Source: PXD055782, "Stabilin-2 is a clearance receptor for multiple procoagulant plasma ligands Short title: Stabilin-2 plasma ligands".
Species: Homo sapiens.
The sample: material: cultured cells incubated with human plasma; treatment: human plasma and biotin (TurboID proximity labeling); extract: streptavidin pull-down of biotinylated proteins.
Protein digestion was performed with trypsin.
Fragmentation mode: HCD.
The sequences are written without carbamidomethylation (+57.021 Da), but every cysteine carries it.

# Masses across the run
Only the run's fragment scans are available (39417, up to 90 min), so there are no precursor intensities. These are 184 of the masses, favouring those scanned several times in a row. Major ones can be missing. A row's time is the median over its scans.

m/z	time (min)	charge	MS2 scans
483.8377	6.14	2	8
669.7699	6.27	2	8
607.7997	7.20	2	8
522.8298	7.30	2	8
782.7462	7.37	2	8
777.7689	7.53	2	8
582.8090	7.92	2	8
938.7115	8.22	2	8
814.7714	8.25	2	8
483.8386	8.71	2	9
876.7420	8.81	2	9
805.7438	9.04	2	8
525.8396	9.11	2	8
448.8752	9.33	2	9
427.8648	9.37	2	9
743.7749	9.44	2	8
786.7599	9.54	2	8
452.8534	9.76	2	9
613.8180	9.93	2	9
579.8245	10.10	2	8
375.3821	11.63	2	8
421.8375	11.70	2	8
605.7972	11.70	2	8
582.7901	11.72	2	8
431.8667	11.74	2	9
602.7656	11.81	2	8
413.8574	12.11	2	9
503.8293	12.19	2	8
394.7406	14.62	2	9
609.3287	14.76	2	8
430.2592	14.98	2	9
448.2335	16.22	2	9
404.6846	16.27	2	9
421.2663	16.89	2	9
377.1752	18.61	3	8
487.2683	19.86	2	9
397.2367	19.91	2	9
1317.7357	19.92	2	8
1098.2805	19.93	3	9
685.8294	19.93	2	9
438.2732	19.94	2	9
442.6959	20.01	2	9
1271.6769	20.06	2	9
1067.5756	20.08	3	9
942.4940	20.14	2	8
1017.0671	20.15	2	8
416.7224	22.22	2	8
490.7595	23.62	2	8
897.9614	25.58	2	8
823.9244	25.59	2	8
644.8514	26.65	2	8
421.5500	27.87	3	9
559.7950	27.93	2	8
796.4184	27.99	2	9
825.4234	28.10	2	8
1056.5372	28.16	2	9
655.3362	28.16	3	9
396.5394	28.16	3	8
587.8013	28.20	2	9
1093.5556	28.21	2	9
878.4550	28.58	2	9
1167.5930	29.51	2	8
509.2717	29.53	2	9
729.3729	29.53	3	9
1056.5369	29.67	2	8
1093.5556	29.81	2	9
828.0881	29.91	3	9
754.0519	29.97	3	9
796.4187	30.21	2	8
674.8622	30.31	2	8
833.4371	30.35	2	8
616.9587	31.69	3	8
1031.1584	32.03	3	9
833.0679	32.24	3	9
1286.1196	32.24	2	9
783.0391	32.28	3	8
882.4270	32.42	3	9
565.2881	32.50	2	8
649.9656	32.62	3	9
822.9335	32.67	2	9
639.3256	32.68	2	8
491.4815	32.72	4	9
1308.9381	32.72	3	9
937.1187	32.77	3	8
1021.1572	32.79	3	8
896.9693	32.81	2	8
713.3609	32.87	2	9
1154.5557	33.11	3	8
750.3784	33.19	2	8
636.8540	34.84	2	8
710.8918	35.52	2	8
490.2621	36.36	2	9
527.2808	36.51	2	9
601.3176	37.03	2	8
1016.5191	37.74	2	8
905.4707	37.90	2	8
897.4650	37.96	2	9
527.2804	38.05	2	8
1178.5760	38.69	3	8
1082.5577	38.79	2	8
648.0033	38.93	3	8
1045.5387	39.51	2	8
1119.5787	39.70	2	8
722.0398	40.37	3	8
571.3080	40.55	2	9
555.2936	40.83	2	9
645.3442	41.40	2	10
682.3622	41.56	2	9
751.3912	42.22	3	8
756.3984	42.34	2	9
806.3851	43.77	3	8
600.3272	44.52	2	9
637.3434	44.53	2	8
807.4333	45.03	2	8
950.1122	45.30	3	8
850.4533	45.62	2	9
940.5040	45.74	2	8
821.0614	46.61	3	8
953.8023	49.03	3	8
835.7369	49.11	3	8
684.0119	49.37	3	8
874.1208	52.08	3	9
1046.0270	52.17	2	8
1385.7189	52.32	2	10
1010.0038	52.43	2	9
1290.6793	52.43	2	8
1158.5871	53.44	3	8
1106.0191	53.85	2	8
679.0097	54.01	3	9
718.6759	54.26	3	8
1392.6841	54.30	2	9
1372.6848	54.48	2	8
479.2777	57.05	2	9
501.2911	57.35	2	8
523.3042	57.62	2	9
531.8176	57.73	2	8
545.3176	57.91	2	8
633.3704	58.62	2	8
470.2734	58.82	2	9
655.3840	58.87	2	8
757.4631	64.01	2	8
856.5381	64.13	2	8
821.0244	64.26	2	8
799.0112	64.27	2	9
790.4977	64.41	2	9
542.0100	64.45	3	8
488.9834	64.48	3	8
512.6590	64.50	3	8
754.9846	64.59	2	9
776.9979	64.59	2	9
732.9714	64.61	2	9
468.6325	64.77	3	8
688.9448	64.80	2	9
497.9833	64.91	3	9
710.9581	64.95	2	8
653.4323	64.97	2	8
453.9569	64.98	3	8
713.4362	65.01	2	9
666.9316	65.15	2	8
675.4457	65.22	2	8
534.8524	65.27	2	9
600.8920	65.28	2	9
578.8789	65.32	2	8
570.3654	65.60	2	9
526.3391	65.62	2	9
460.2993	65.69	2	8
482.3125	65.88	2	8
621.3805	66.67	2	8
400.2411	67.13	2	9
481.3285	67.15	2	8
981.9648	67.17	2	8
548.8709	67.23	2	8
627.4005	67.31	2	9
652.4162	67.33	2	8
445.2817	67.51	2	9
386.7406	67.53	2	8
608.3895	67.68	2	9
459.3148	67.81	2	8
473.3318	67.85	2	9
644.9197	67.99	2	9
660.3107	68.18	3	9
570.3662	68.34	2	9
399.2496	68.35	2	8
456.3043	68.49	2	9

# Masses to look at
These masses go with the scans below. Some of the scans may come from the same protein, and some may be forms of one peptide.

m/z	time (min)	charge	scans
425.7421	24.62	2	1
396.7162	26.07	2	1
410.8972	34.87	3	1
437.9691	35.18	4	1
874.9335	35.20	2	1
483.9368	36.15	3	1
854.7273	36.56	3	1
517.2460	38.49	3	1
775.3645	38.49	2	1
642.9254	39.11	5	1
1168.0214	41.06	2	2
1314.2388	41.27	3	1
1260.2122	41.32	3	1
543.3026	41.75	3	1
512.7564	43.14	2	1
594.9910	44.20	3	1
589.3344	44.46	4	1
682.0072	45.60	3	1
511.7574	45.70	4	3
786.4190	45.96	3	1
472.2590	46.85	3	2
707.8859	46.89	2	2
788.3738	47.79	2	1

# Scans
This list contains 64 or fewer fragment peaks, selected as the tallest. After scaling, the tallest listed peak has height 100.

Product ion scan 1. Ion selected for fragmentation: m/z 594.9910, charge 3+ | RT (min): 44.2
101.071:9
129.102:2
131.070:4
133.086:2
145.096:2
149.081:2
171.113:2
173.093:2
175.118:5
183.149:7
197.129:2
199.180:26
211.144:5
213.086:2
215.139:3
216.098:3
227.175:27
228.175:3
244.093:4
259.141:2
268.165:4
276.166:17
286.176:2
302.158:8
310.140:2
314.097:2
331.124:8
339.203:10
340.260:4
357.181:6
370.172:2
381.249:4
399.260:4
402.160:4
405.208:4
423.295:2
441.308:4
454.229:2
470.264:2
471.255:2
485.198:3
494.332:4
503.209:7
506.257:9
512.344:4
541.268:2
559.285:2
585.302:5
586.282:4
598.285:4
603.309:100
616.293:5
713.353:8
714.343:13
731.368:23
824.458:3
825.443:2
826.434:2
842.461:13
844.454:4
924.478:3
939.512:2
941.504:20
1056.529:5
Matches: {"LLITASQDPLQPTETR": "confident"}
Protein: Stabilin-2 (STAB2, Q8WWQ8)
Peaks accounted for: 101.071 -> imm(Q); 145.096 -> internal TA-CO; 173.093 -> internal TA; 175.118 -> y1+; 183.149 -> internal PL-CO; 197.129 -> internal IT-H2O; 199.180 -> a2+; 211.144 -> internal PL; 213.086 -> internal DP; 215.139 -> internal IT; 216.098 -> internal SQ; 227.175 -> b2+; 244.093 -> internal QD; 259.141 -> y2-NH3+; 268.165 -> internal ITA-H2O; 276.166 -> y2+; 286.176 -> internal ITA; 302.158 -> y5++; 331.124 -> internal SQD; 339.203 -> internal PLQ; 340.260 -> b3+; 357.181 -> y6-H2O++; 399.260 -> internal LITA; 402.160 -> internal ASQD; 405.208 -> y3+; 423.295 -> b4-H2O+; 441.308 -> b4+; 454.229 -> internal QDPL; 471.255 -> y8++; 494.332 -> b5-H2O+; 506.257 -> y4+; 512.344 -> b5+; 585.302 -> y5-H2O+; 586.282 -> y5-NH3+; 603.309 -> y5+; 713.353 -> y6-H2O+; 714.343 -> y6-NH3+; 731.368 -> y6+; 826.434 -> y7-H2O+; 842.461 -> b8+; 844.454 -> y7+; 924.478 -> y8-NH3+; 939.512 -> b9+; 941.504 -> y8+; 1056.529 -> y9+

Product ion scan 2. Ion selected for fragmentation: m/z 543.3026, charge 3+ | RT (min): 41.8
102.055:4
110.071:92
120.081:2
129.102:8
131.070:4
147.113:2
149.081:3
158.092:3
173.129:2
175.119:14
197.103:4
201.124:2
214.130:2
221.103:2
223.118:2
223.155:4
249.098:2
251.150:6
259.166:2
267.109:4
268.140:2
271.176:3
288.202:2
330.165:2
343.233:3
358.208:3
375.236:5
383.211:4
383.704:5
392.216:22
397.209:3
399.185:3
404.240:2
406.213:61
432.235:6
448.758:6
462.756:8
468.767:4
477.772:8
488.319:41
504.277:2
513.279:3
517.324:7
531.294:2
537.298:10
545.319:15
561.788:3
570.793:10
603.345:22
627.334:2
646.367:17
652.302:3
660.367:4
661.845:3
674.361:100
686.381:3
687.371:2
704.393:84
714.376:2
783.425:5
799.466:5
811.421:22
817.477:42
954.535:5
Matches: {"GRAFLEHLTDLSIR": "confident"}
Protein: Stabilin-2 (STAB2, Q8WWQ8)
Peaks accounted for: 102.055 -> imm(E); 110.071 -> imm(H); 120.081 -> imm(F); 158.092 -> y1-NH3+; 173.129 -> internal LS-CO; 175.119 -> y1+; 197.103 -> b2-NH3+; 201.124 -> internal LS; 214.130 -> b2+; 223.155 -> internal HL-CO; 249.098 -> internal EH-H2O; 251.150 -> internal HL; 267.109 -> internal EH; 268.140 -> b3-NH3+; 271.176 -> y2-NH3+; 288.202 -> y2+; 330.165 -> internal LTD; 358.208 -> y3-NH3+; 375.236 -> y3+; 397.209 -> b7-H2O++; 404.240 -> a4+; 406.213 -> b7++; 432.235 -> b4+; 462.756 -> b8++; 468.767 -> y8-H2O++; 477.772 -> y8++; 488.319 -> y4+; 504.277 -> b9-H2O++; 513.279 -> b9++; 517.324 -> a5+; 537.298 -> parent-H2O+++; 545.319 -> b5+; 561.788 -> b10-H2O++; 570.793 -> b10++; 603.345 -> y5+; 627.334 -> b11++; 646.367 -> a6+; 661.845 -> b12-H2O++; 674.361 -> b6+; 686.381 -> y6-H2O+; 687.371 -> y6-NH3+; 704.393 -> y6+; 783.425 -> a7+; 799.466 -> y7-H2O+; 811.421 -> b7+; 817.477 -> y7+; 954.535 -> y8+

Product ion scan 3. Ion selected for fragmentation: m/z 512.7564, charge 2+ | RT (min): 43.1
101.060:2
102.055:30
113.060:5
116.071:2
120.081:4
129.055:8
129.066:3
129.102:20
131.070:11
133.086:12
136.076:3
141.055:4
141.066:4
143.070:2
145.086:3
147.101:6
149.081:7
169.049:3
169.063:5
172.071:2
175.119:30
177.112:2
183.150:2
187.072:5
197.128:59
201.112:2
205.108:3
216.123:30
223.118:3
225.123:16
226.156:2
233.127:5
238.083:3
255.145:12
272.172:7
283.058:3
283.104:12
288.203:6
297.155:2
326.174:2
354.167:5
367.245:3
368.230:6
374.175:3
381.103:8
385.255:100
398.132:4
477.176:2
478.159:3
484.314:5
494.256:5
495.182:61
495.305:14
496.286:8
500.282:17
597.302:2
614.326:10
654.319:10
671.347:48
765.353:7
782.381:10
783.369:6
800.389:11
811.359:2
Matches: {"(-17.03)-QLEGNDPLR": "confident"}
Protein: Stabilin-2 (STAB2, Q8WWQ8)
Peaks accounted for: 102.055 -> imm(E); 172.071 -> internal GN; 175.119 -> y1+; 187.072 -> internal EG; 197.128 -> a2+; 225.123 -> b2+; 288.203 -> y2+; 326.174 -> a3+; 354.167 -> b3+; 367.245 -> y3-H2O+; 368.230 -> y3-NH3+; 385.255 -> y3+; 500.282 -> y4+; 597.302 -> y5-NH3+; 614.326 -> y5+; 654.319 -> y6-NH3+; 671.347 -> y6+; 782.381 -> y7-H2O+; 783.369 -> y7-NH3+; 800.389 -> y7+

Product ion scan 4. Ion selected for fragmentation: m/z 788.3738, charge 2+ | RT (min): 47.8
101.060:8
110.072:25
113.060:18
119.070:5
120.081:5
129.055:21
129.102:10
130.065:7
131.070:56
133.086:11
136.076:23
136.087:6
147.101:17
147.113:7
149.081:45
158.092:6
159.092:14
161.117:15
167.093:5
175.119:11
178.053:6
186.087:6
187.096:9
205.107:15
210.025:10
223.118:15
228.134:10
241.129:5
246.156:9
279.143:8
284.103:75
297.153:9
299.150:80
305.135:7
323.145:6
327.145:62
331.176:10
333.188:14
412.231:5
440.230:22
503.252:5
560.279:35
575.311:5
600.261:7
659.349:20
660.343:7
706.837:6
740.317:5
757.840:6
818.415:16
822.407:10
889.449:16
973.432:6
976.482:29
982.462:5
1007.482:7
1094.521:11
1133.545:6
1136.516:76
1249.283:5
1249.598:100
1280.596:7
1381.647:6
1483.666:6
Matches: {"(+26.02)-YHLCSAGWLETGR": "leaning"}
Protein: Stabilin-2 (STAB2, Q8WWQ8), if the peptide is right
Peaks accounted for: 110.072 -> imm(H); 136.076 -> imm(Y); 158.092 -> y1-NH3+; 159.092 -> imm(W); 175.119 -> y1+; 299.150 -> a2+; 327.145 -> b2+; 333.188 -> y3+; 412.231 -> a3+; 440.230 -> b3+; 575.311 -> y5+; 600.261 -> b4+; 740.317 -> b6-H2O+; 818.415 -> y7+; 889.449 -> y8+; 976.482 -> y9+; 1136.516 -> y10+; 1249.598 -> y11+

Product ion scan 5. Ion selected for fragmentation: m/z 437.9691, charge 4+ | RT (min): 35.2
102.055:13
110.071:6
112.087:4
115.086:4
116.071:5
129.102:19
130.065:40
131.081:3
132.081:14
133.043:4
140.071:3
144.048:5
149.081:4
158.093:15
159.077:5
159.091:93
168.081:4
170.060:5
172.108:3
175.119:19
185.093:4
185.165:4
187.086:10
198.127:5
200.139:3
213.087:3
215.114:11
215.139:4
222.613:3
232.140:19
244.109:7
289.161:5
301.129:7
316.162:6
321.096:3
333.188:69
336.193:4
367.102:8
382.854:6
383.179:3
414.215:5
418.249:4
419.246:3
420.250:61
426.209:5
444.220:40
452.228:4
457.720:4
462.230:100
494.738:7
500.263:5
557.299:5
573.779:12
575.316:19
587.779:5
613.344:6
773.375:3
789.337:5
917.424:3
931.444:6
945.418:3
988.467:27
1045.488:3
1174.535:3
Matches: {"AKYHLCSAGWLETGR": "confident"}
Protein: Stabilin-2 (STAB2, Q8WWQ8)
Peaks accounted for: 102.055 -> imm(E); 110.071 -> imm(H); 112.087 -> imm(R-NH3); 131.081 -> internal SA-CO; 133.043 -> imm(C(cam)); 158.093 -> y1-NH3+; 159.077 -> internal SA; 159.091 -> imm(W); 175.119 -> y1+; 200.139 -> b2+; 215.114 -> y2-NH3+; 222.613 -> y4-H2O++; 232.140 -> y2+; 244.109 -> internal GW; 301.129 -> internal YH; 316.162 -> y3-NH3+; 333.188 -> y3+; 414.215 -> internal YHL; 444.220 -> y4-H2O+; 462.230 -> y4+; 494.738 -> b9++; 500.263 -> b4+; 557.299 -> y5-H2O+; 575.316 -> y5+; 587.779 -> b10++; 613.344 -> b5+; 773.375 -> b6+; 931.444 -> b8+; 988.467 -> b9+; 1174.535 -> b10+

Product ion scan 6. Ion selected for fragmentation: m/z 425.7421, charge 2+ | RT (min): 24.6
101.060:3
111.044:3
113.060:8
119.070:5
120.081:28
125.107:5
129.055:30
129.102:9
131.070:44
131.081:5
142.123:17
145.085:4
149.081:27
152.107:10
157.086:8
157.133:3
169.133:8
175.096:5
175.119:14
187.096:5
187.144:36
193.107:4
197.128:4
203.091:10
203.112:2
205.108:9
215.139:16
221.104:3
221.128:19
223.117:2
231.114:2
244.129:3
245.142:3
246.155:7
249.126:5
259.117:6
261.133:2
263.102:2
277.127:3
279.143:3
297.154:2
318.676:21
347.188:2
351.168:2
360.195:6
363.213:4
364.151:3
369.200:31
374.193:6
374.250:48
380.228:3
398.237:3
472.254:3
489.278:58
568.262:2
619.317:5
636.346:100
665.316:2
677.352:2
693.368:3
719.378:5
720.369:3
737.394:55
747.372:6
Matches: {"LTFDKAR": "confident"}
Protein: Stabilin-2 (STAB2, Q8WWQ8)
Peaks accounted for: 120.081 -> imm(F); 175.119 -> y1+; 187.144 -> a2+; 197.128 -> b2-H2O+; 215.139 -> b2+; 244.129 -> internal DK; 245.142 -> y4++; 246.155 -> y2+; 263.102 -> internal FD; 318.676 -> y5++; 360.195 -> y6-H2O++; 364.151 -> internal TFD; 369.200 -> y6++; 374.250 -> y3+; 472.254 -> y4-NH3+; 489.278 -> y4+; 619.317 -> y5-NH3+; 636.346 -> y5+; 719.378 -> y6-H2O+; 720.369 -> y6-NH3+; 737.394 -> y6+

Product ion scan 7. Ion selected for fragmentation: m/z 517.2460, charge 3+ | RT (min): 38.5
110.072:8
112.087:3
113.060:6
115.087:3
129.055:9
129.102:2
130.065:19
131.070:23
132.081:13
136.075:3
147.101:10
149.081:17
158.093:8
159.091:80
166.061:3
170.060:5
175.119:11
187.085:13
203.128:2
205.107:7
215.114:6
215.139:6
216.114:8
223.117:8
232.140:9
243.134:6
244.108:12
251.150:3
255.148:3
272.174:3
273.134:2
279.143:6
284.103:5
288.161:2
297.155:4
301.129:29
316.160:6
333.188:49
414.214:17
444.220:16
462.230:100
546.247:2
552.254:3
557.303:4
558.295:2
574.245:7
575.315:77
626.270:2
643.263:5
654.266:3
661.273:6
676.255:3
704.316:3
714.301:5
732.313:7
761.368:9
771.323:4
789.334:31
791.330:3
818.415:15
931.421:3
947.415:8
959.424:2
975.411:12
Compared with scan 5, the neutral mass is about 199.13 Da lighter. Shared peaks include that scan's y1+, y2+, y3+, y4+ and y5+. Moved by the same mass: scan 5's b4+ to 301.129 (b2+ here), b5+ to 414.214 (b3+ here), b6+ to 574.245 (b4+ here), b8+ to 732.313 (b6+ here), b9+ to 789.334 (b7+ here).
Matches: {"YHLCSAGWLETGR": "confident"}
Protein: Stabilin-2 (STAB2, Q8WWQ8)
Peaks accounted for: 110.072 -> imm(H); 112.087 -> imm(R-NH3); 136.075 -> imm(Y); 158.093 -> y1-NH3+; 159.091 -> imm(W); 175.119 -> y1+; 215.114 -> y2-NH3+; 215.139 -> internal LE-CO; 216.114 -> internal GW-CO; 232.140 -> y2+; 243.134 -> internal LE; 244.108 -> internal GW; 251.150 -> internal HL; 273.134 -> a2+; 288.161 -> y5++; 301.129 -> b2+; 316.160 -> y3-NH3+; 333.188 -> y3+; 414.214 -> b3+; 444.220 -> y4-H2O+; 462.230 -> y4+; 546.247 -> a4+; 557.303 -> y5-H2O+; 574.245 -> b4+; 575.315 -> y5+; 643.263 -> b5-H2O+; 661.273 -> b5+; 704.316 -> a6+; 714.301 -> b6-H2O+; 732.313 -> b6+; 771.323 -> b7-H2O+; 789.334 -> b7+; 818.415 -> y7+; 947.415 -> a8+; 975.411 -> b8+

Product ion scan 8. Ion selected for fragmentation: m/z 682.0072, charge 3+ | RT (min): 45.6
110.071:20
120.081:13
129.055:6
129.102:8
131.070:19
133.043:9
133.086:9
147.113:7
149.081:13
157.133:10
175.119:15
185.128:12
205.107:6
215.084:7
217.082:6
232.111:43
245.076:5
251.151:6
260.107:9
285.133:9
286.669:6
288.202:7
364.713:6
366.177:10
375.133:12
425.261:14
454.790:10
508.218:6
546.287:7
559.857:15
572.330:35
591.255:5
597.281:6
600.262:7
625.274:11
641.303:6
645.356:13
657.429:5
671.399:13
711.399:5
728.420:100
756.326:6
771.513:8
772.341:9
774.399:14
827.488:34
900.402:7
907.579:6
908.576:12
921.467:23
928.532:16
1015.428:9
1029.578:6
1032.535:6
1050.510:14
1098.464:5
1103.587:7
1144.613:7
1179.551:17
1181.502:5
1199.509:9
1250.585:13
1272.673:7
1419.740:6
Matches: {"CVDLHFQDTTVGVFHLR": "confident"}
Protein: Stabilin-2 (STAB2, Q8WWQ8)
Peaks accounted for: 110.071 -> imm(H); 120.081 -> imm(F); 133.043 -> a1+; 175.119 -> y1+; 217.082 -> internal DT; 232.111 -> a2+; 251.151 -> internal LH; 260.107 -> b2+; 285.133 -> internal HF; 286.669 -> y4++; 288.202 -> y2+; 364.713 -> y6++; 366.177 -> internal DLH; 375.133 -> b3+; 425.261 -> y3+; 508.218 -> b8++; 572.330 -> y4+; 597.281 -> a5+; 600.262 -> b10-H2O++; 625.274 -> b5+; 671.399 -> y5+; 711.399 -> y6-NH3+; 728.420 -> y6+; 772.341 -> b6+; 827.488 -> y7+; 900.402 -> b7+; 928.532 -> y8+; 1015.428 -> b8+; 1029.578 -> y9+; 1098.464 -> b9-H2O+; 1144.613 -> y10+; 1199.509 -> b10-H2O+; 1272.673 -> y11+; 1419.740 -> y12+
Likely also present: IAEEFEVELER [z=2] - 185.128 -> b2+; 546.287 -> y4+; 645.356 -> y5+; 774.399 -> y6+; 921.467 -> y7+; 1050.510 -> y8+; 1179.551 -> y9+; 1250.585 -> y10+

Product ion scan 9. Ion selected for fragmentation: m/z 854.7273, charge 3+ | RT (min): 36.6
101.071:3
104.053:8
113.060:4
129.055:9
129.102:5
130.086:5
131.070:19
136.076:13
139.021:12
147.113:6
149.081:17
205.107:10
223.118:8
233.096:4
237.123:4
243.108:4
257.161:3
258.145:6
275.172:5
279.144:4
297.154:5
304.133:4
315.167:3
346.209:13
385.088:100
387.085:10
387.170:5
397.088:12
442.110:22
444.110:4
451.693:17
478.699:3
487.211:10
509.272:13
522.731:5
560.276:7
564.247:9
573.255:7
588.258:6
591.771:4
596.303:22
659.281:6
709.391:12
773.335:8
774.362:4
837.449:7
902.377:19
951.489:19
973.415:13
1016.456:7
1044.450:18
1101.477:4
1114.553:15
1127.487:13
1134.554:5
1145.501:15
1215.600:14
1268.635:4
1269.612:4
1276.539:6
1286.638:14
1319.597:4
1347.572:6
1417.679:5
Matches: {"AREACANEAATMATYNQLSYAQK": "confident"}
Protein: Stabilin-2 (STAB2, Q8WWQ8)
Peaks accounted for: 101.071 -> imm(Q); 104.053 -> imm(M); 129.102 -> y1-H2O+; 130.086 -> y1-NH3+; 136.076 -> imm(Y); 147.113 -> y1+; 233.096 -> internal TM; 243.108 -> internal NQ; 257.161 -> y2-H2O+; 258.145 -> y2-NH3+; 275.172 -> y2+; 304.133 -> internal ATM; 346.209 -> y3+; 387.170 -> b7++; 451.693 -> b8++; 478.699 -> b9-NH3++; 487.211 -> b9++; 509.272 -> y4+; 522.731 -> b10++; 564.247 -> b11-H2O++; 573.255 -> b11++; 588.258 -> b5+; 596.303 -> y5+; 709.391 -> y6+; 773.335 -> b7+; 837.449 -> y7+; 902.377 -> b8+; 951.489 -> y8+; 973.415 -> b9+; 1016.456 -> a10+; 1044.450 -> b10+; 1114.553 -> y9+; 1127.487 -> b11-H2O+; 1145.501 -> b11+; 1215.600 -> y10+; 1268.635 -> y11-H2O+; 1269.612 -> y11-NH3+; 1276.539 -> b12+; 1286.638 -> y11+; 1347.572 -> b13+; 1417.679 -> y12+

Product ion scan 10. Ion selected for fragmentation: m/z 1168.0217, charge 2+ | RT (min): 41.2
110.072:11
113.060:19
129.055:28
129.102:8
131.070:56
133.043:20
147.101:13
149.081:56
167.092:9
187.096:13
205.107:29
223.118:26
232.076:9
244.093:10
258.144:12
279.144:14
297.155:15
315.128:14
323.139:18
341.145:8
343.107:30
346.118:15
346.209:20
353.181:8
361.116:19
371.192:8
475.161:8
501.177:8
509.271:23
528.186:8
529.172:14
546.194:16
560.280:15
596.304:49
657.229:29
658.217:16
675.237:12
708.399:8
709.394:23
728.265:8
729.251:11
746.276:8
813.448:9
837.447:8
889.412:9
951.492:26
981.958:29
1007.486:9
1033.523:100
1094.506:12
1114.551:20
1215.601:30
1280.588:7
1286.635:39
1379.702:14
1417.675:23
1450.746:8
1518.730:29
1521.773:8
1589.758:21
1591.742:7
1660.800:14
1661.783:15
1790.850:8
Against scan 9, this peptide measures about 227.13 Da lighter. Shared peaks include scan 9's y5+, y6+, y7+, y8+, y9+, y10+, y11+ and y12+. Moved by the same mass: that scan's b7+ to 546.194 (b5+ here), b8+ to 675.237 (b6+ here), b9+ to 746.276 (b7+ here).
Matches: {"EACANEAATMATYNQLSYAQK": "confident"}
Protein: Stabilin-2 (STAB2, Q8WWQ8)
Peaks accounted for: 129.102 -> y1-H2O+; 133.043 -> imm(C(cam)); 232.076 -> internal AC; 244.093 -> internal NE; 258.144 -> y2-NH3+; 315.128 -> internal ANE; 343.107 -> b3-H2O+; 346.118 -> internal CAN; 346.209 -> y3+; 361.116 -> b3+; 475.161 -> internal CANE; 509.271 -> y4+; 528.186 -> b5-H2O+; 529.172 -> b5-NH3+; 546.194 -> b5+; 596.304 -> y5+; 657.229 -> b6-H2O+; 658.217 -> b6-NH3+; 675.237 -> b6+; 709.394 -> y6+; 728.265 -> b7-H2O+; 729.251 -> b7-NH3+; 746.276 -> b7+; 837.447 -> y7+; 951.492 -> y8+; 1094.506 -> y20-H2O++; 1114.551 -> y9+; 1215.601 -> y10+; 1286.635 -> y11+; 1417.675 -> y12+; 1518.730 -> y13+; 1589.758 -> y14+; 1660.800 -> y15+

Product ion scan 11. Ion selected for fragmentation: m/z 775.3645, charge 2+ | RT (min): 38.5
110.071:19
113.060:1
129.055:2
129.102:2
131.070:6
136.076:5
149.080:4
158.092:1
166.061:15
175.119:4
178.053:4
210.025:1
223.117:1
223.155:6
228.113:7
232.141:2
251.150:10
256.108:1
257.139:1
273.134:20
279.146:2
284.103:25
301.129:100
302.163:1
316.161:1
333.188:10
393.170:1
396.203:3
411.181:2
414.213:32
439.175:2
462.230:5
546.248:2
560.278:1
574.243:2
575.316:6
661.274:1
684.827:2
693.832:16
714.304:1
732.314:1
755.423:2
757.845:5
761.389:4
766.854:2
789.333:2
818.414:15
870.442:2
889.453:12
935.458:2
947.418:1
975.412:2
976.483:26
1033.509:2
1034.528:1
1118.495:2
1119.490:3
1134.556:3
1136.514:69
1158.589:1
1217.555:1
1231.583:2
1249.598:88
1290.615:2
The same neutral mass as scan 7, in a different charge state and at about the same time. Shared peaks include that scan's b7+, b8+, y1+, y2+, y3+, y4+, y5+ and y7+.
Matches: {"YHLCSAGWLETGR": "confident"}
Protein: Stabilin-2 (STAB2, Q8WWQ8)
Peaks accounted for: 110.071 -> imm(H); 136.076 -> imm(Y); 158.092 -> y1-NH3+; 175.119 -> y1+; 223.155 -> internal HL-CO; 232.141 -> y2+; 251.150 -> internal HL; 273.134 -> a2+; 301.129 -> b2+; 316.161 -> y3-NH3+; 333.188 -> y3+; 396.203 -> b3-H2O+; 411.181 -> internal HLC; 414.213 -> b3+; 462.230 -> y4+; 546.248 -> a4+; 574.243 -> b4+; 575.316 -> y5+; 661.274 -> b5+; 684.827 -> y12-H2O++; 693.832 -> y12++; 714.304 -> b6-H2O+; 732.314 -> b6+; 761.389 -> y6+; 766.854 -> parent-NH3++; 789.333 -> b7+; 818.414 -> y7+; 889.453 -> y8+; 947.418 -> a8+; 975.412 -> b8+; 976.483 -> y9+; 1118.495 -> y10-H2O+; 1119.490 -> y10-NH3+; 1136.514 -> y10+; 1231.583 -> y11-H2O+; 1249.598 -> y11+

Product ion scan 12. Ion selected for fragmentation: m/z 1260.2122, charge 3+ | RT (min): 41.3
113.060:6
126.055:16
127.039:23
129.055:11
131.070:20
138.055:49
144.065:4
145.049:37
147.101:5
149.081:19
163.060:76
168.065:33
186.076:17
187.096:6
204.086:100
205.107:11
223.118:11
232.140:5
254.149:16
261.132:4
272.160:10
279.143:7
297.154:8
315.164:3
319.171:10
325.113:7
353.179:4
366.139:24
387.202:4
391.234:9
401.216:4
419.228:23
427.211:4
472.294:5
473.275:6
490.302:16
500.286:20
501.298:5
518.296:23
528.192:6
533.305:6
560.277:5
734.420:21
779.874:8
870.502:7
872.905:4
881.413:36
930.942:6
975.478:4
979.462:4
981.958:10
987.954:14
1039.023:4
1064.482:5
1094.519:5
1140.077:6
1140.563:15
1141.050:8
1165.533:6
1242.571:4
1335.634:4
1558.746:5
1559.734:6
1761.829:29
Matches: none found

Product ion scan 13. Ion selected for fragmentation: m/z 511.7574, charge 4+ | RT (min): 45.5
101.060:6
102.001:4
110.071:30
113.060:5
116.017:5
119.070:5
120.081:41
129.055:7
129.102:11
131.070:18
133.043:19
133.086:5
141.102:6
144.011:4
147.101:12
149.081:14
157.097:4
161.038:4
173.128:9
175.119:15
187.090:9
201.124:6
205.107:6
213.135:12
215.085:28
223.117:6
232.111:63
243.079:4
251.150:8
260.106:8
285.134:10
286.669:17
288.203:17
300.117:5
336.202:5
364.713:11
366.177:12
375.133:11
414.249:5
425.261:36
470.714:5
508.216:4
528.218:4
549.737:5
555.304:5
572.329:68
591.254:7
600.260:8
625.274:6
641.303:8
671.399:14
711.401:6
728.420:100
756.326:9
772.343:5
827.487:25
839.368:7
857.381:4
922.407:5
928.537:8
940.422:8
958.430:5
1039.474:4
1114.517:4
Same neutral mass as scan 8, in a different charge state and at about the same time. The peaks in common include that scan's y3+, y4+, y4++, y5+, y6+, y6++, y7+ and y8+.
Matches: {"CVDLHFQDTTVGVFHLR": "confident"}
Protein: Stabilin-2 (STAB2, Q8WWQ8)
Peaks accounted for: 110.071 -> imm(H); 120.081 -> imm(F); 129.102 -> internal VG-CO; 133.043 -> a1+; 157.097 -> internal VG; 173.128 -> internal TV-CO; 175.119 -> y1+; 201.124 -> internal TV; 213.135 -> y3++; 232.111 -> a2+; 251.150 -> internal LH; 260.106 -> b2+; 285.134 -> internal HF; 286.669 -> y4++; 288.203 -> y2+; 336.202 -> y5++; 364.713 -> y6++; 366.177 -> internal DLH; 375.133 -> b3+; 414.249 -> y7++; 425.261 -> y3+; 508.216 -> b8++; 528.218 -> internal HFQD; 549.737 -> b9-H2O++; 555.304 -> y4-NH3+; 572.329 -> y4+; 600.260 -> b10-H2O++; 625.274 -> b5+; 671.399 -> y5+; 728.420 -> y6+; 772.343 -> b6+; 827.487 -> y7+; 928.537 -> y8+

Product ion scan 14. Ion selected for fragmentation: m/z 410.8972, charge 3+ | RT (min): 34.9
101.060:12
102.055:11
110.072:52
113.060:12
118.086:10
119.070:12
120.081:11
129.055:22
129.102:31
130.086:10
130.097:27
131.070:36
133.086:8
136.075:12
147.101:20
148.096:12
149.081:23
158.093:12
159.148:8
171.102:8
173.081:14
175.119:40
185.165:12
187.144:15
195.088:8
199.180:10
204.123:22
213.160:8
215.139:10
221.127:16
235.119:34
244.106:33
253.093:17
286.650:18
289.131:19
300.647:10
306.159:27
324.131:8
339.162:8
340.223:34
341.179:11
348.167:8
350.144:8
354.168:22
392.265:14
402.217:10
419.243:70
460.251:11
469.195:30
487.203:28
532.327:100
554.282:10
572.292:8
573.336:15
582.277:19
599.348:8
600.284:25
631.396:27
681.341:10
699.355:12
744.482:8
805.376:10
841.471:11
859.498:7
Matches: {"HPHDLVILMR": "confident"}
Protein: Tetratricopeptide repeat protein 17 (TTC17, Q96AE7)
Peaks accounted for: 110.072 -> imm(H); 158.093 -> y1-NH3+; 175.119 -> y1+; 185.165 -> internal LV-CO; 213.160 -> internal LV; 235.119 -> b2+; 244.106 -> b4++; 253.093 -> internal HD; 289.131 -> y2-NH3+; 300.647 -> b5++; 306.159 -> y2+; 341.179 -> b6-H2O++; 350.144 -> internal PHD; 354.168 -> b3-H2O+; 402.217 -> y3-NH3+; 419.243 -> y3+; 469.195 -> b4-H2O+; 487.203 -> b4+; 532.327 -> y4+; 572.292 -> a5+; 582.277 -> b5-H2O+; 600.284 -> b5+; 631.396 -> y5+; 681.341 -> b6-H2O+; 699.355 -> b6+; 744.482 -> y6+; 859.498 -> y7+

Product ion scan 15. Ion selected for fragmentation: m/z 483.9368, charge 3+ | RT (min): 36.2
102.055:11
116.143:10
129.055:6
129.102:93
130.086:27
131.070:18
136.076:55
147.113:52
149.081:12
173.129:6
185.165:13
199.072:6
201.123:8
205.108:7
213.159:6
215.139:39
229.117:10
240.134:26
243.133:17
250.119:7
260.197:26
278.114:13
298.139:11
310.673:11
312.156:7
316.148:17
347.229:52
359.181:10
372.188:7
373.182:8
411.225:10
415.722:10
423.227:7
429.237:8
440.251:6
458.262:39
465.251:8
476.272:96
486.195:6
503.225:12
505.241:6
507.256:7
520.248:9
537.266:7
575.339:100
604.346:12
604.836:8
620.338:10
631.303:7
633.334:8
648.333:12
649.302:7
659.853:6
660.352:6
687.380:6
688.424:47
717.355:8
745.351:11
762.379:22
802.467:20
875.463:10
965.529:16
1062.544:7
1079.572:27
Matches: {"LEKNYNLVESLK": "confident"}
Protein: Heparin cofactor 2 (SERPIND1, P05546)
Peaks accounted for: 102.055 -> imm(E); 129.102 -> y1-H2O+; 130.086 -> y1-NH3+; 136.076 -> imm(Y); 147.113 -> y1+; 173.129 -> internal SL-CO; 185.165 -> internal LV-CO; 201.123 -> internal SL; 213.159 -> internal LV; 215.139 -> a2+; 229.117 -> internal VE; 243.133 -> b2+; 250.119 -> internal NY-CO; 260.197 -> y2+; 278.114 -> internal NY; 298.139 -> internal VES-H2O; 316.148 -> internal VES; 347.229 -> y3+; 372.188 -> internal EKN; 373.182 -> b6-NH3++; 429.237 -> internal LVES; 458.262 -> y4-H2O+; 476.272 -> y4+; 505.241 -> internal NYNL; 520.248 -> internal KNYN; 575.339 -> y5+; 620.338 -> a5+; 631.303 -> b5-NH3+; 648.333 -> b5+; 659.853 -> y11-H2O++; 660.352 -> y11-NH3++; 688.424 -> y6+; 745.351 -> b6-NH3+; 762.379 -> b6+; 802.467 -> y7+; 875.463 -> b7+; 965.529 -> y8+; 1062.544 -> y9-NH3+; 1079.572 -> y9+

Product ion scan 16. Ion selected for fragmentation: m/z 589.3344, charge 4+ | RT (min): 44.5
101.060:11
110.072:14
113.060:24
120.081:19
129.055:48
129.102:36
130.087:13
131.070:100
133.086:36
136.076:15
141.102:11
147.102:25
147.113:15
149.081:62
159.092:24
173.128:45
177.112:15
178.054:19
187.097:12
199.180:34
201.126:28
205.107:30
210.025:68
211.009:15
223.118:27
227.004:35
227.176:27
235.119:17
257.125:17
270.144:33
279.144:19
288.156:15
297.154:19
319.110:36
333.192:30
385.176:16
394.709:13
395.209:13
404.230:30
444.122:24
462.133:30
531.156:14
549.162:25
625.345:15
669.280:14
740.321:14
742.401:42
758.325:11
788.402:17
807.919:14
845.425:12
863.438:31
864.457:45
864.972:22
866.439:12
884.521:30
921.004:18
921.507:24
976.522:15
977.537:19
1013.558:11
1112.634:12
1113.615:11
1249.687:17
Matches: {"LSSLIILMPHHVEPLERLEK": "confident"}
Protein: Serpin H1 (SERPINH1, P50454)
Peaks accounted for: 110.072 -> imm(H); 129.102 -> y1-H2O+; 130.087 -> y1-NH3+; 147.113 -> y1+; 173.128 -> a2+; 201.126 -> b2+; 270.144 -> b3-H2O+; 288.156 -> b3+; 625.345 -> y10++; 742.401 -> y12++; 807.919 -> y13++; 864.457 -> y14++; 884.521 -> y7+; 921.004 -> y15++; 921.507 -> y15++ M+1; 977.537 -> y16++; 1013.558 -> y8+; 1112.634 -> y9+; 1249.687 -> y10+

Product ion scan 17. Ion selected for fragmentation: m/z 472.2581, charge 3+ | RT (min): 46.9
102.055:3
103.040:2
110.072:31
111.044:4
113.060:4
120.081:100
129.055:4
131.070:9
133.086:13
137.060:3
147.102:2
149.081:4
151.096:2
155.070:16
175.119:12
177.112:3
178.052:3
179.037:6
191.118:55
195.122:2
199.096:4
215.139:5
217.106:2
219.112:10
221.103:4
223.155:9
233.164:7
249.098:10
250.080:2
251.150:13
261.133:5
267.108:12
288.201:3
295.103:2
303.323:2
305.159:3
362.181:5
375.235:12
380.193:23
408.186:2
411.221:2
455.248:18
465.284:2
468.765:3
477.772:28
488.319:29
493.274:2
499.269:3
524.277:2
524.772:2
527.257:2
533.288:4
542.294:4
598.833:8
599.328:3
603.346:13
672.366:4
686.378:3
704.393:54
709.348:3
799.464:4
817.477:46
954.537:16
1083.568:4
Compared with scan 2, this peptide measures about 213.13 Da lighter. Recurring here: that scan's y2+, y3+, y4+, y5+, y6+, y7+, y8+ and y8++.
Matches: {"AFLEHLTDLSIR": "fairly confident"}
Protein: Stabilin-2 (STAB2, Q8WWQ8)
Peaks accounted for: 102.055 -> imm(E); 110.072 -> imm(H); 120.081 -> imm(F); 175.119 -> y1+; 191.118 -> a2+; 215.139 -> internal LT; 219.112 -> b2+; 223.155 -> internal HL-CO; 249.098 -> internal EH-H2O; 251.150 -> internal HL; 267.108 -> internal EH; 288.201 -> y2+; 362.181 -> internal LEH-H2O; 375.235 -> y3+; 380.193 -> internal LEH; 468.765 -> y8-H2O++; 477.772 -> y8++; 488.319 -> y4+; 493.274 -> internal LEHL; 527.257 -> internal FLEH; 533.288 -> y9-H2O++; 542.294 -> y9++; 598.833 -> y10++; 603.346 -> y5+; 672.366 -> y11++; 686.378 -> y6-H2O+; 704.393 -> y6+; 799.464 -> y7-H2O+; 817.477 -> y7+; 954.537 -> y8+; 1083.568 -> y9+

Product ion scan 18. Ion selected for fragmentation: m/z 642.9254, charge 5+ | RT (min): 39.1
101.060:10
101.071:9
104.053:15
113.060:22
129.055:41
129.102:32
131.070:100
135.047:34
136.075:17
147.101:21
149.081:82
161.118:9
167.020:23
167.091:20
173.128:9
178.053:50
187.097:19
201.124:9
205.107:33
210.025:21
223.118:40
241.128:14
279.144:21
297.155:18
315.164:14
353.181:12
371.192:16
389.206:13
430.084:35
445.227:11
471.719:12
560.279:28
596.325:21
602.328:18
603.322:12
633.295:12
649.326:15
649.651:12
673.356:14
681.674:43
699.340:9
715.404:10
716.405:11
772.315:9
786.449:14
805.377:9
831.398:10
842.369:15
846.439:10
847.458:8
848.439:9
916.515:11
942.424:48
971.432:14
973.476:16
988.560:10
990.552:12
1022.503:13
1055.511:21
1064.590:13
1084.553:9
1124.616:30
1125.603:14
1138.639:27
Matches: {"VANREENEILPPDHLN(+0.98)GVKLEMDGHLNR": "leaning"}
Protein: 45 kDa calcium-binding protein (SDF4, Q9BRK5), if the peptide is right
Peaks accounted for: 104.053 -> imm(M); 471.719 -> b8++; 596.325 -> y5+; 649.326 -> y17+++; 681.674 -> y18+++; 699.340 -> b6+; 942.424 -> b8+; 971.432 -> y8+; 973.476 -> y17++; 1055.511 -> b9+

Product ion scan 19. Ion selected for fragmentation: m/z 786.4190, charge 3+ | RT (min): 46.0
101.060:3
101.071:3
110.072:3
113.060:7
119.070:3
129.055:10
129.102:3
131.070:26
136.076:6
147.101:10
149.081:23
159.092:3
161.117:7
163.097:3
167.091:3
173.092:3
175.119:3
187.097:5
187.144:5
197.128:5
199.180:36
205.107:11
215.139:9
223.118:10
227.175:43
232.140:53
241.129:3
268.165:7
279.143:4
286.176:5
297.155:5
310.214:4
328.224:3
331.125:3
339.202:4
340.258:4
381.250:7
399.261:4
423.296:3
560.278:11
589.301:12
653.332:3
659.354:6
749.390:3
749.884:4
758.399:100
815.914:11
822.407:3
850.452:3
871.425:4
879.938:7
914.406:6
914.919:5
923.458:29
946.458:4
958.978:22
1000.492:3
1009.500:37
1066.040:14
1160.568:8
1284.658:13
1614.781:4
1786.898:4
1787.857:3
Relative to scan 1, this peptide measures about 574.28 Da heavier. The peaks in common include scan 1's b2+, b3+ and y1+. Shifted by that mass, divided by the ion's charge: scan 1's y2+ to 850.452 (y7+ here), y5++ to 589.301 (y10++ here), y8++ to 758.399 (y13++ here).
Matches: {"LLITASQDPLQPTETRFVDGR": "confident"}
Protein: Stabilin-2 (STAB2, Q8WWQ8)
Peaks accounted for: 101.071 -> imm(Q); 173.092 -> internal TA; 175.119 -> y1+; 187.144 -> internal IT-CO; 197.128 -> internal IT-H2O; 199.180 -> a2+; 215.139 -> internal IT; 227.175 -> b2+; 232.140 -> y2+; 268.165 -> internal ITA-H2O; 286.176 -> internal ITA; 297.155 -> y5++; 310.214 -> internal LIT-H2O; 328.224 -> internal LIT; 331.125 -> internal SQD; 339.202 -> internal PLQ; 340.258 -> b3+; 399.261 -> internal LITA; 423.296 -> b4-H2O+; 589.301 -> y10++; 653.332 -> y11++; 749.884 -> y13-NH3++; 758.399 -> y13++; 815.914 -> y14++; 850.452 -> y7+; 871.425 -> y15-NH3++; 879.938 -> y15++; 923.458 -> y16++; 958.978 -> y17++; 1000.492 -> y18-H2O++; 1009.500 -> y18++; 1066.040 -> y19++; 1160.568 -> y10-NH3+

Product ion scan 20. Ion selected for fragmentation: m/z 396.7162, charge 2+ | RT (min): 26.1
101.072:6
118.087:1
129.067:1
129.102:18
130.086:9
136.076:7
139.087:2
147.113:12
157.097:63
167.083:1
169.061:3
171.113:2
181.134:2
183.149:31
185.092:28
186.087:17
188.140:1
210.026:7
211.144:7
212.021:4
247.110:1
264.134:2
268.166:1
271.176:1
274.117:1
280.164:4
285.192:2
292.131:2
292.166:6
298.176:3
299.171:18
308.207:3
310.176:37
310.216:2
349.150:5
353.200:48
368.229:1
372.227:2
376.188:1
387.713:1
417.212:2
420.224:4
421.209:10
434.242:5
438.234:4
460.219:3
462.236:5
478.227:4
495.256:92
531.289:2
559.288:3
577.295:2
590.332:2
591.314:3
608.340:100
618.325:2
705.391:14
Matches: {"SPLGQYK": "confident"}
Protein: Stabilin-2 (STAB2, Q8WWQ8)
Peaks accounted for: 101.072 -> imm(Q); 129.102 -> y1-H2O+; 130.086 -> y1-NH3+; 136.076 -> imm(Y); 147.113 -> y1+; 157.097 -> a2+; 167.083 -> b2-H2O+; 171.113 -> internal LG; 183.149 -> internal PL-CO; 185.092 -> b2+; 186.087 -> internal GQ; 211.144 -> internal PL; 264.134 -> internal QY-CO; 268.166 -> internal PLG; 280.164 -> b3-H2O+; 292.131 -> internal QY; 292.166 -> y2-H2O+; 298.176 -> b3+; 299.171 -> internal LGQ; 310.176 -> y2+; 349.150 -> internal GQY; 353.200 -> y6++; 387.713 -> parent-H2O++; 420.224 -> y3-H2O+; 421.209 -> y3-NH3+; 438.234 -> y3+; 462.236 -> internal LGQY; 478.227 -> y4-NH3+; 495.256 -> y4+; 559.288 -> internal PLGQY; 591.314 -> y5-NH3+; 608.340 -> y5+; 705.391 -> y6+

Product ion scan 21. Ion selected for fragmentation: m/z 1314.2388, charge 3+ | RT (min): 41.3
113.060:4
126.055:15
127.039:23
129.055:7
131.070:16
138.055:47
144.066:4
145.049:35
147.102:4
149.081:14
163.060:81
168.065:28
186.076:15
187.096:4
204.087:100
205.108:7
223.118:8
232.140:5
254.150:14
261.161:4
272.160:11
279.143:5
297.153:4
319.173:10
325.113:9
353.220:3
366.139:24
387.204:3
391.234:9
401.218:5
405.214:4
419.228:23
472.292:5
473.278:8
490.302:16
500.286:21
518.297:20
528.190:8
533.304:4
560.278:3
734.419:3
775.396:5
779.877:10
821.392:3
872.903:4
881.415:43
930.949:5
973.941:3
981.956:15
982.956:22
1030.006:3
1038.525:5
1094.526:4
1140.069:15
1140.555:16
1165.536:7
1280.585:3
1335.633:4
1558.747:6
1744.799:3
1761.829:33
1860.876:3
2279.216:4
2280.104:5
Matches: {"GTLFVPQNSGLGENETLSGR plus an N-glycan near 1865 Da; its composition is open": "fairly confident"}
Protein: Stabilin-2 (STAB2, Q8WWQ8)
Peaks accounted for: 138.055 -> HexNAc fragment; 144.066 -> HexNAc fragment; 168.065 -> HexNAc-2H2O; 186.076 -> HexNAc-H2O; 204.087 -> HexNAc; 232.140 -> y2+; 254.150 -> b3-H2O+; 261.161 -> internal LF; 272.160 -> b3+; 319.173 -> y3+; 366.139 -> HexHexNAc; 391.234 -> a4+; 401.218 -> b4-H2O+; 419.228 -> b4+; 490.302 -> a5+; 500.286 -> b5-H2O+; 518.297 -> b5+; 528.190 -> Hex2HexNAc; 533.304 -> y5+; 779.877 -> y15++; 1038.525 -> Y0++; 1140.069 -> Y1++; 1558.747 -> y15+

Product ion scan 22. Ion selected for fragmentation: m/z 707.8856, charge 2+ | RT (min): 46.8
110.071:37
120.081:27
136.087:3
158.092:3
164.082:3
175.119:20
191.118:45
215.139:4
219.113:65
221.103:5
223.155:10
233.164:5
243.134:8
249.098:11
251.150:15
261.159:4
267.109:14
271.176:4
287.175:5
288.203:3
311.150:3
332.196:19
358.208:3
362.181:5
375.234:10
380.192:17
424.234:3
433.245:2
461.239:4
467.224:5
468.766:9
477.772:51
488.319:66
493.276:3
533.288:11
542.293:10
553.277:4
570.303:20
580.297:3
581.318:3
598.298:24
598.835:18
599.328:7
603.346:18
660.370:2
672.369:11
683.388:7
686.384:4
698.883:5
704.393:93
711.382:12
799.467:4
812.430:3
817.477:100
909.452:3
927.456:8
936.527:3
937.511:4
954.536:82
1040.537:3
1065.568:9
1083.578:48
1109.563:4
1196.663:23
The same neutral mass as scan 17, at another charge and at about the same time. Shared peaks include that scan's y6+, y7+, y8+, y8++, y9+, y9++, y10++ and y11++.
Matches: {"AFLEHLTDLSIR": "confident"}
Protein: Stabilin-2 (STAB2, Q8WWQ8)
Peaks accounted for: 110.071 -> imm(H); 120.081 -> imm(F); 158.092 -> y1-NH3+; 175.119 -> y1+; 191.118 -> a2+; 215.139 -> internal LT; 219.113 -> b2+; 223.155 -> internal HL-CO; 233.164 -> internal FL-CO; 243.134 -> internal LE; 249.098 -> internal EH-H2O; 251.150 -> internal HL; 261.159 -> internal FL; 267.109 -> internal EH; 271.176 -> y2-NH3+; 288.203 -> y2+; 332.196 -> b3+; 358.208 -> y3-NH3+; 362.181 -> internal LEH-H2O; 375.234 -> y3+; 380.192 -> internal LEH; 433.245 -> a4+; 461.239 -> b4+; 467.224 -> internal HLTD; 468.766 -> y8-H2O++; 477.772 -> y8++; 488.319 -> y4+; 493.276 -> internal LEHL; 533.288 -> y9-H2O++; 542.293 -> y9++; 570.303 -> a5+; 598.298 -> b5+; 598.835 -> y10++; 603.346 -> y5+; 672.369 -> y11++; 683.388 -> a6+; 686.384 -> y6-H2O+; 698.883 -> parent-H2O++; 704.393 -> y6+; 711.382 -> b6+; 799.467 -> y7-H2O+; 812.430 -> b7+; 817.477 -> y7+; 909.452 -> b8-H2O+; 927.456 -> b8+; 936.527 -> y8-H2O+; 937.511 -> y8-NH3+; 954.536 -> y8+; 1040.537 -> b9+; 1065.568 -> y9-H2O+; 1083.578 -> y9+; 1109.563 -> b10-H2O+; 1196.663 -> y10+

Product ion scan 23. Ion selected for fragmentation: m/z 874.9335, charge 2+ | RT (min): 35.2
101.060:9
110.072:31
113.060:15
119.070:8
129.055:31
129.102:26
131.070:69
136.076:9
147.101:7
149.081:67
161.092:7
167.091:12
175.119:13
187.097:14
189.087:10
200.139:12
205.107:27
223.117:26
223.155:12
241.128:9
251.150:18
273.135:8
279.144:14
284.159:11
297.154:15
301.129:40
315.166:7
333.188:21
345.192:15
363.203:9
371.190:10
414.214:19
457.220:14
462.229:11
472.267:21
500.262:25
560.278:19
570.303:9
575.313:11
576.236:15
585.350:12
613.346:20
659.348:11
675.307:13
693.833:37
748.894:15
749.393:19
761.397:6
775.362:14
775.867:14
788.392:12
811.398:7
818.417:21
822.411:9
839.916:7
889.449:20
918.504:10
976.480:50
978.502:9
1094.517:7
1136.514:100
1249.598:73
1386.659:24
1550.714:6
The same neutral mass as scan 5, at another charge and at about the same time. Shared peaks include that scan's b2+, b4+, b5+, y1+, y3+, y4+ and y5+.
Matches: {"AKYHLCSAGWLETGR": "confident"}
Protein: Stabilin-2 (STAB2, Q8WWQ8)
Peaks accounted for: 110.072 -> imm(H); 136.076 -> imm(Y); 175.119 -> y1+; 200.139 -> b2+; 223.155 -> internal HL-CO; 251.150 -> internal HL; 273.135 -> internal YH-CO; 301.129 -> internal YH; 333.188 -> y3+; 345.192 -> b3-H2O+; 363.203 -> b3+; 414.214 -> internal YHL; 457.220 -> b8-H2O++; 462.229 -> y4+; 472.267 -> a4+; 500.262 -> b4+; 575.313 -> y5+; 585.350 -> a5+; 613.346 -> b5+; 693.833 -> y12++; 761.397 -> y6+; 775.362 -> y13++; 775.867 -> y13++ M+1; 818.417 -> y7+; 889.449 -> y8+; 976.480 -> y9+; 1136.514 -> y10+; 1249.598 -> y11+; 1386.659 -> y12+

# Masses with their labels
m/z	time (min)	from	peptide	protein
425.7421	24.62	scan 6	LTFDKAR	STAB2
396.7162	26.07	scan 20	SPLGQYK	STAB2
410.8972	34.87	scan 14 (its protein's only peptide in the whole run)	HPHDLVILMR	TTC17 (rests on one peptide)
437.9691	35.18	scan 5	AKYHLCSAGWLETGR	STAB2
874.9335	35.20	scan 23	AKYHLCSAGWLETGR	STAB2
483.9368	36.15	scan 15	LEKNYNLVESLK	SERPIND1
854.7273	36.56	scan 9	AREACANEAATMATYNQLSYAQK	STAB2
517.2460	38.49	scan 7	YHLCSAGWLETGR	STAB2
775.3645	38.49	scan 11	YHLCSAGWLETGR	STAB2
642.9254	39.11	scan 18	VANREENEILPPDHLN(+0.98)GVKLEMDGHLNR (uncertain)	SDF4, if the peptide is right
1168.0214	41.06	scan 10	EACANEAATMATYNQLSYAQK	STAB2
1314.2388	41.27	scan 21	GTLFVPQNSGLGENETLSGR carrying about 1865 Da of N-glycan of unsettled composition	STAB2
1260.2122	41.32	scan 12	unknown	-
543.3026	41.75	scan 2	GRAFLEHLTDLSIR	STAB2
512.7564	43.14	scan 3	(-17.03)-QLEGNDPLR	STAB2
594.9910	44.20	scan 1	LLITASQDPLQPTETR	STAB2
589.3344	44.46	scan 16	LSSLIILMPHHVEPLERLEK	SERPINH1
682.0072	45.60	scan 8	CVDLHFQDTTVGVFHLR	STAB2
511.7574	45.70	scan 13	CVDLHFQDTTVGVFHLR	STAB2
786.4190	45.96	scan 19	LLITASQDPLQPTETRFVDGR	STAB2
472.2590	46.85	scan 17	AFLEHLTDLSIR	STAB2
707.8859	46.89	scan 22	AFLEHLTDLSIR	STAB2
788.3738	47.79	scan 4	(+26.02)-YHLCSAGWLETGR (uncertain)	STAB2, if the peptide is right

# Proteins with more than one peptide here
- Scans 1, 2, 3, 5, 6, 7, 8, 9, 10, 11, 13, 17, 19, 20, 21, 22 and 23: 13 peptides of Stabilin-2 (STAB2, Q8WWQ8). These scans cover residues 2187-2253, 2341-2374, 2405-2425 and 2541-2549 of its 2551 residues. Scan 4 may belong here too.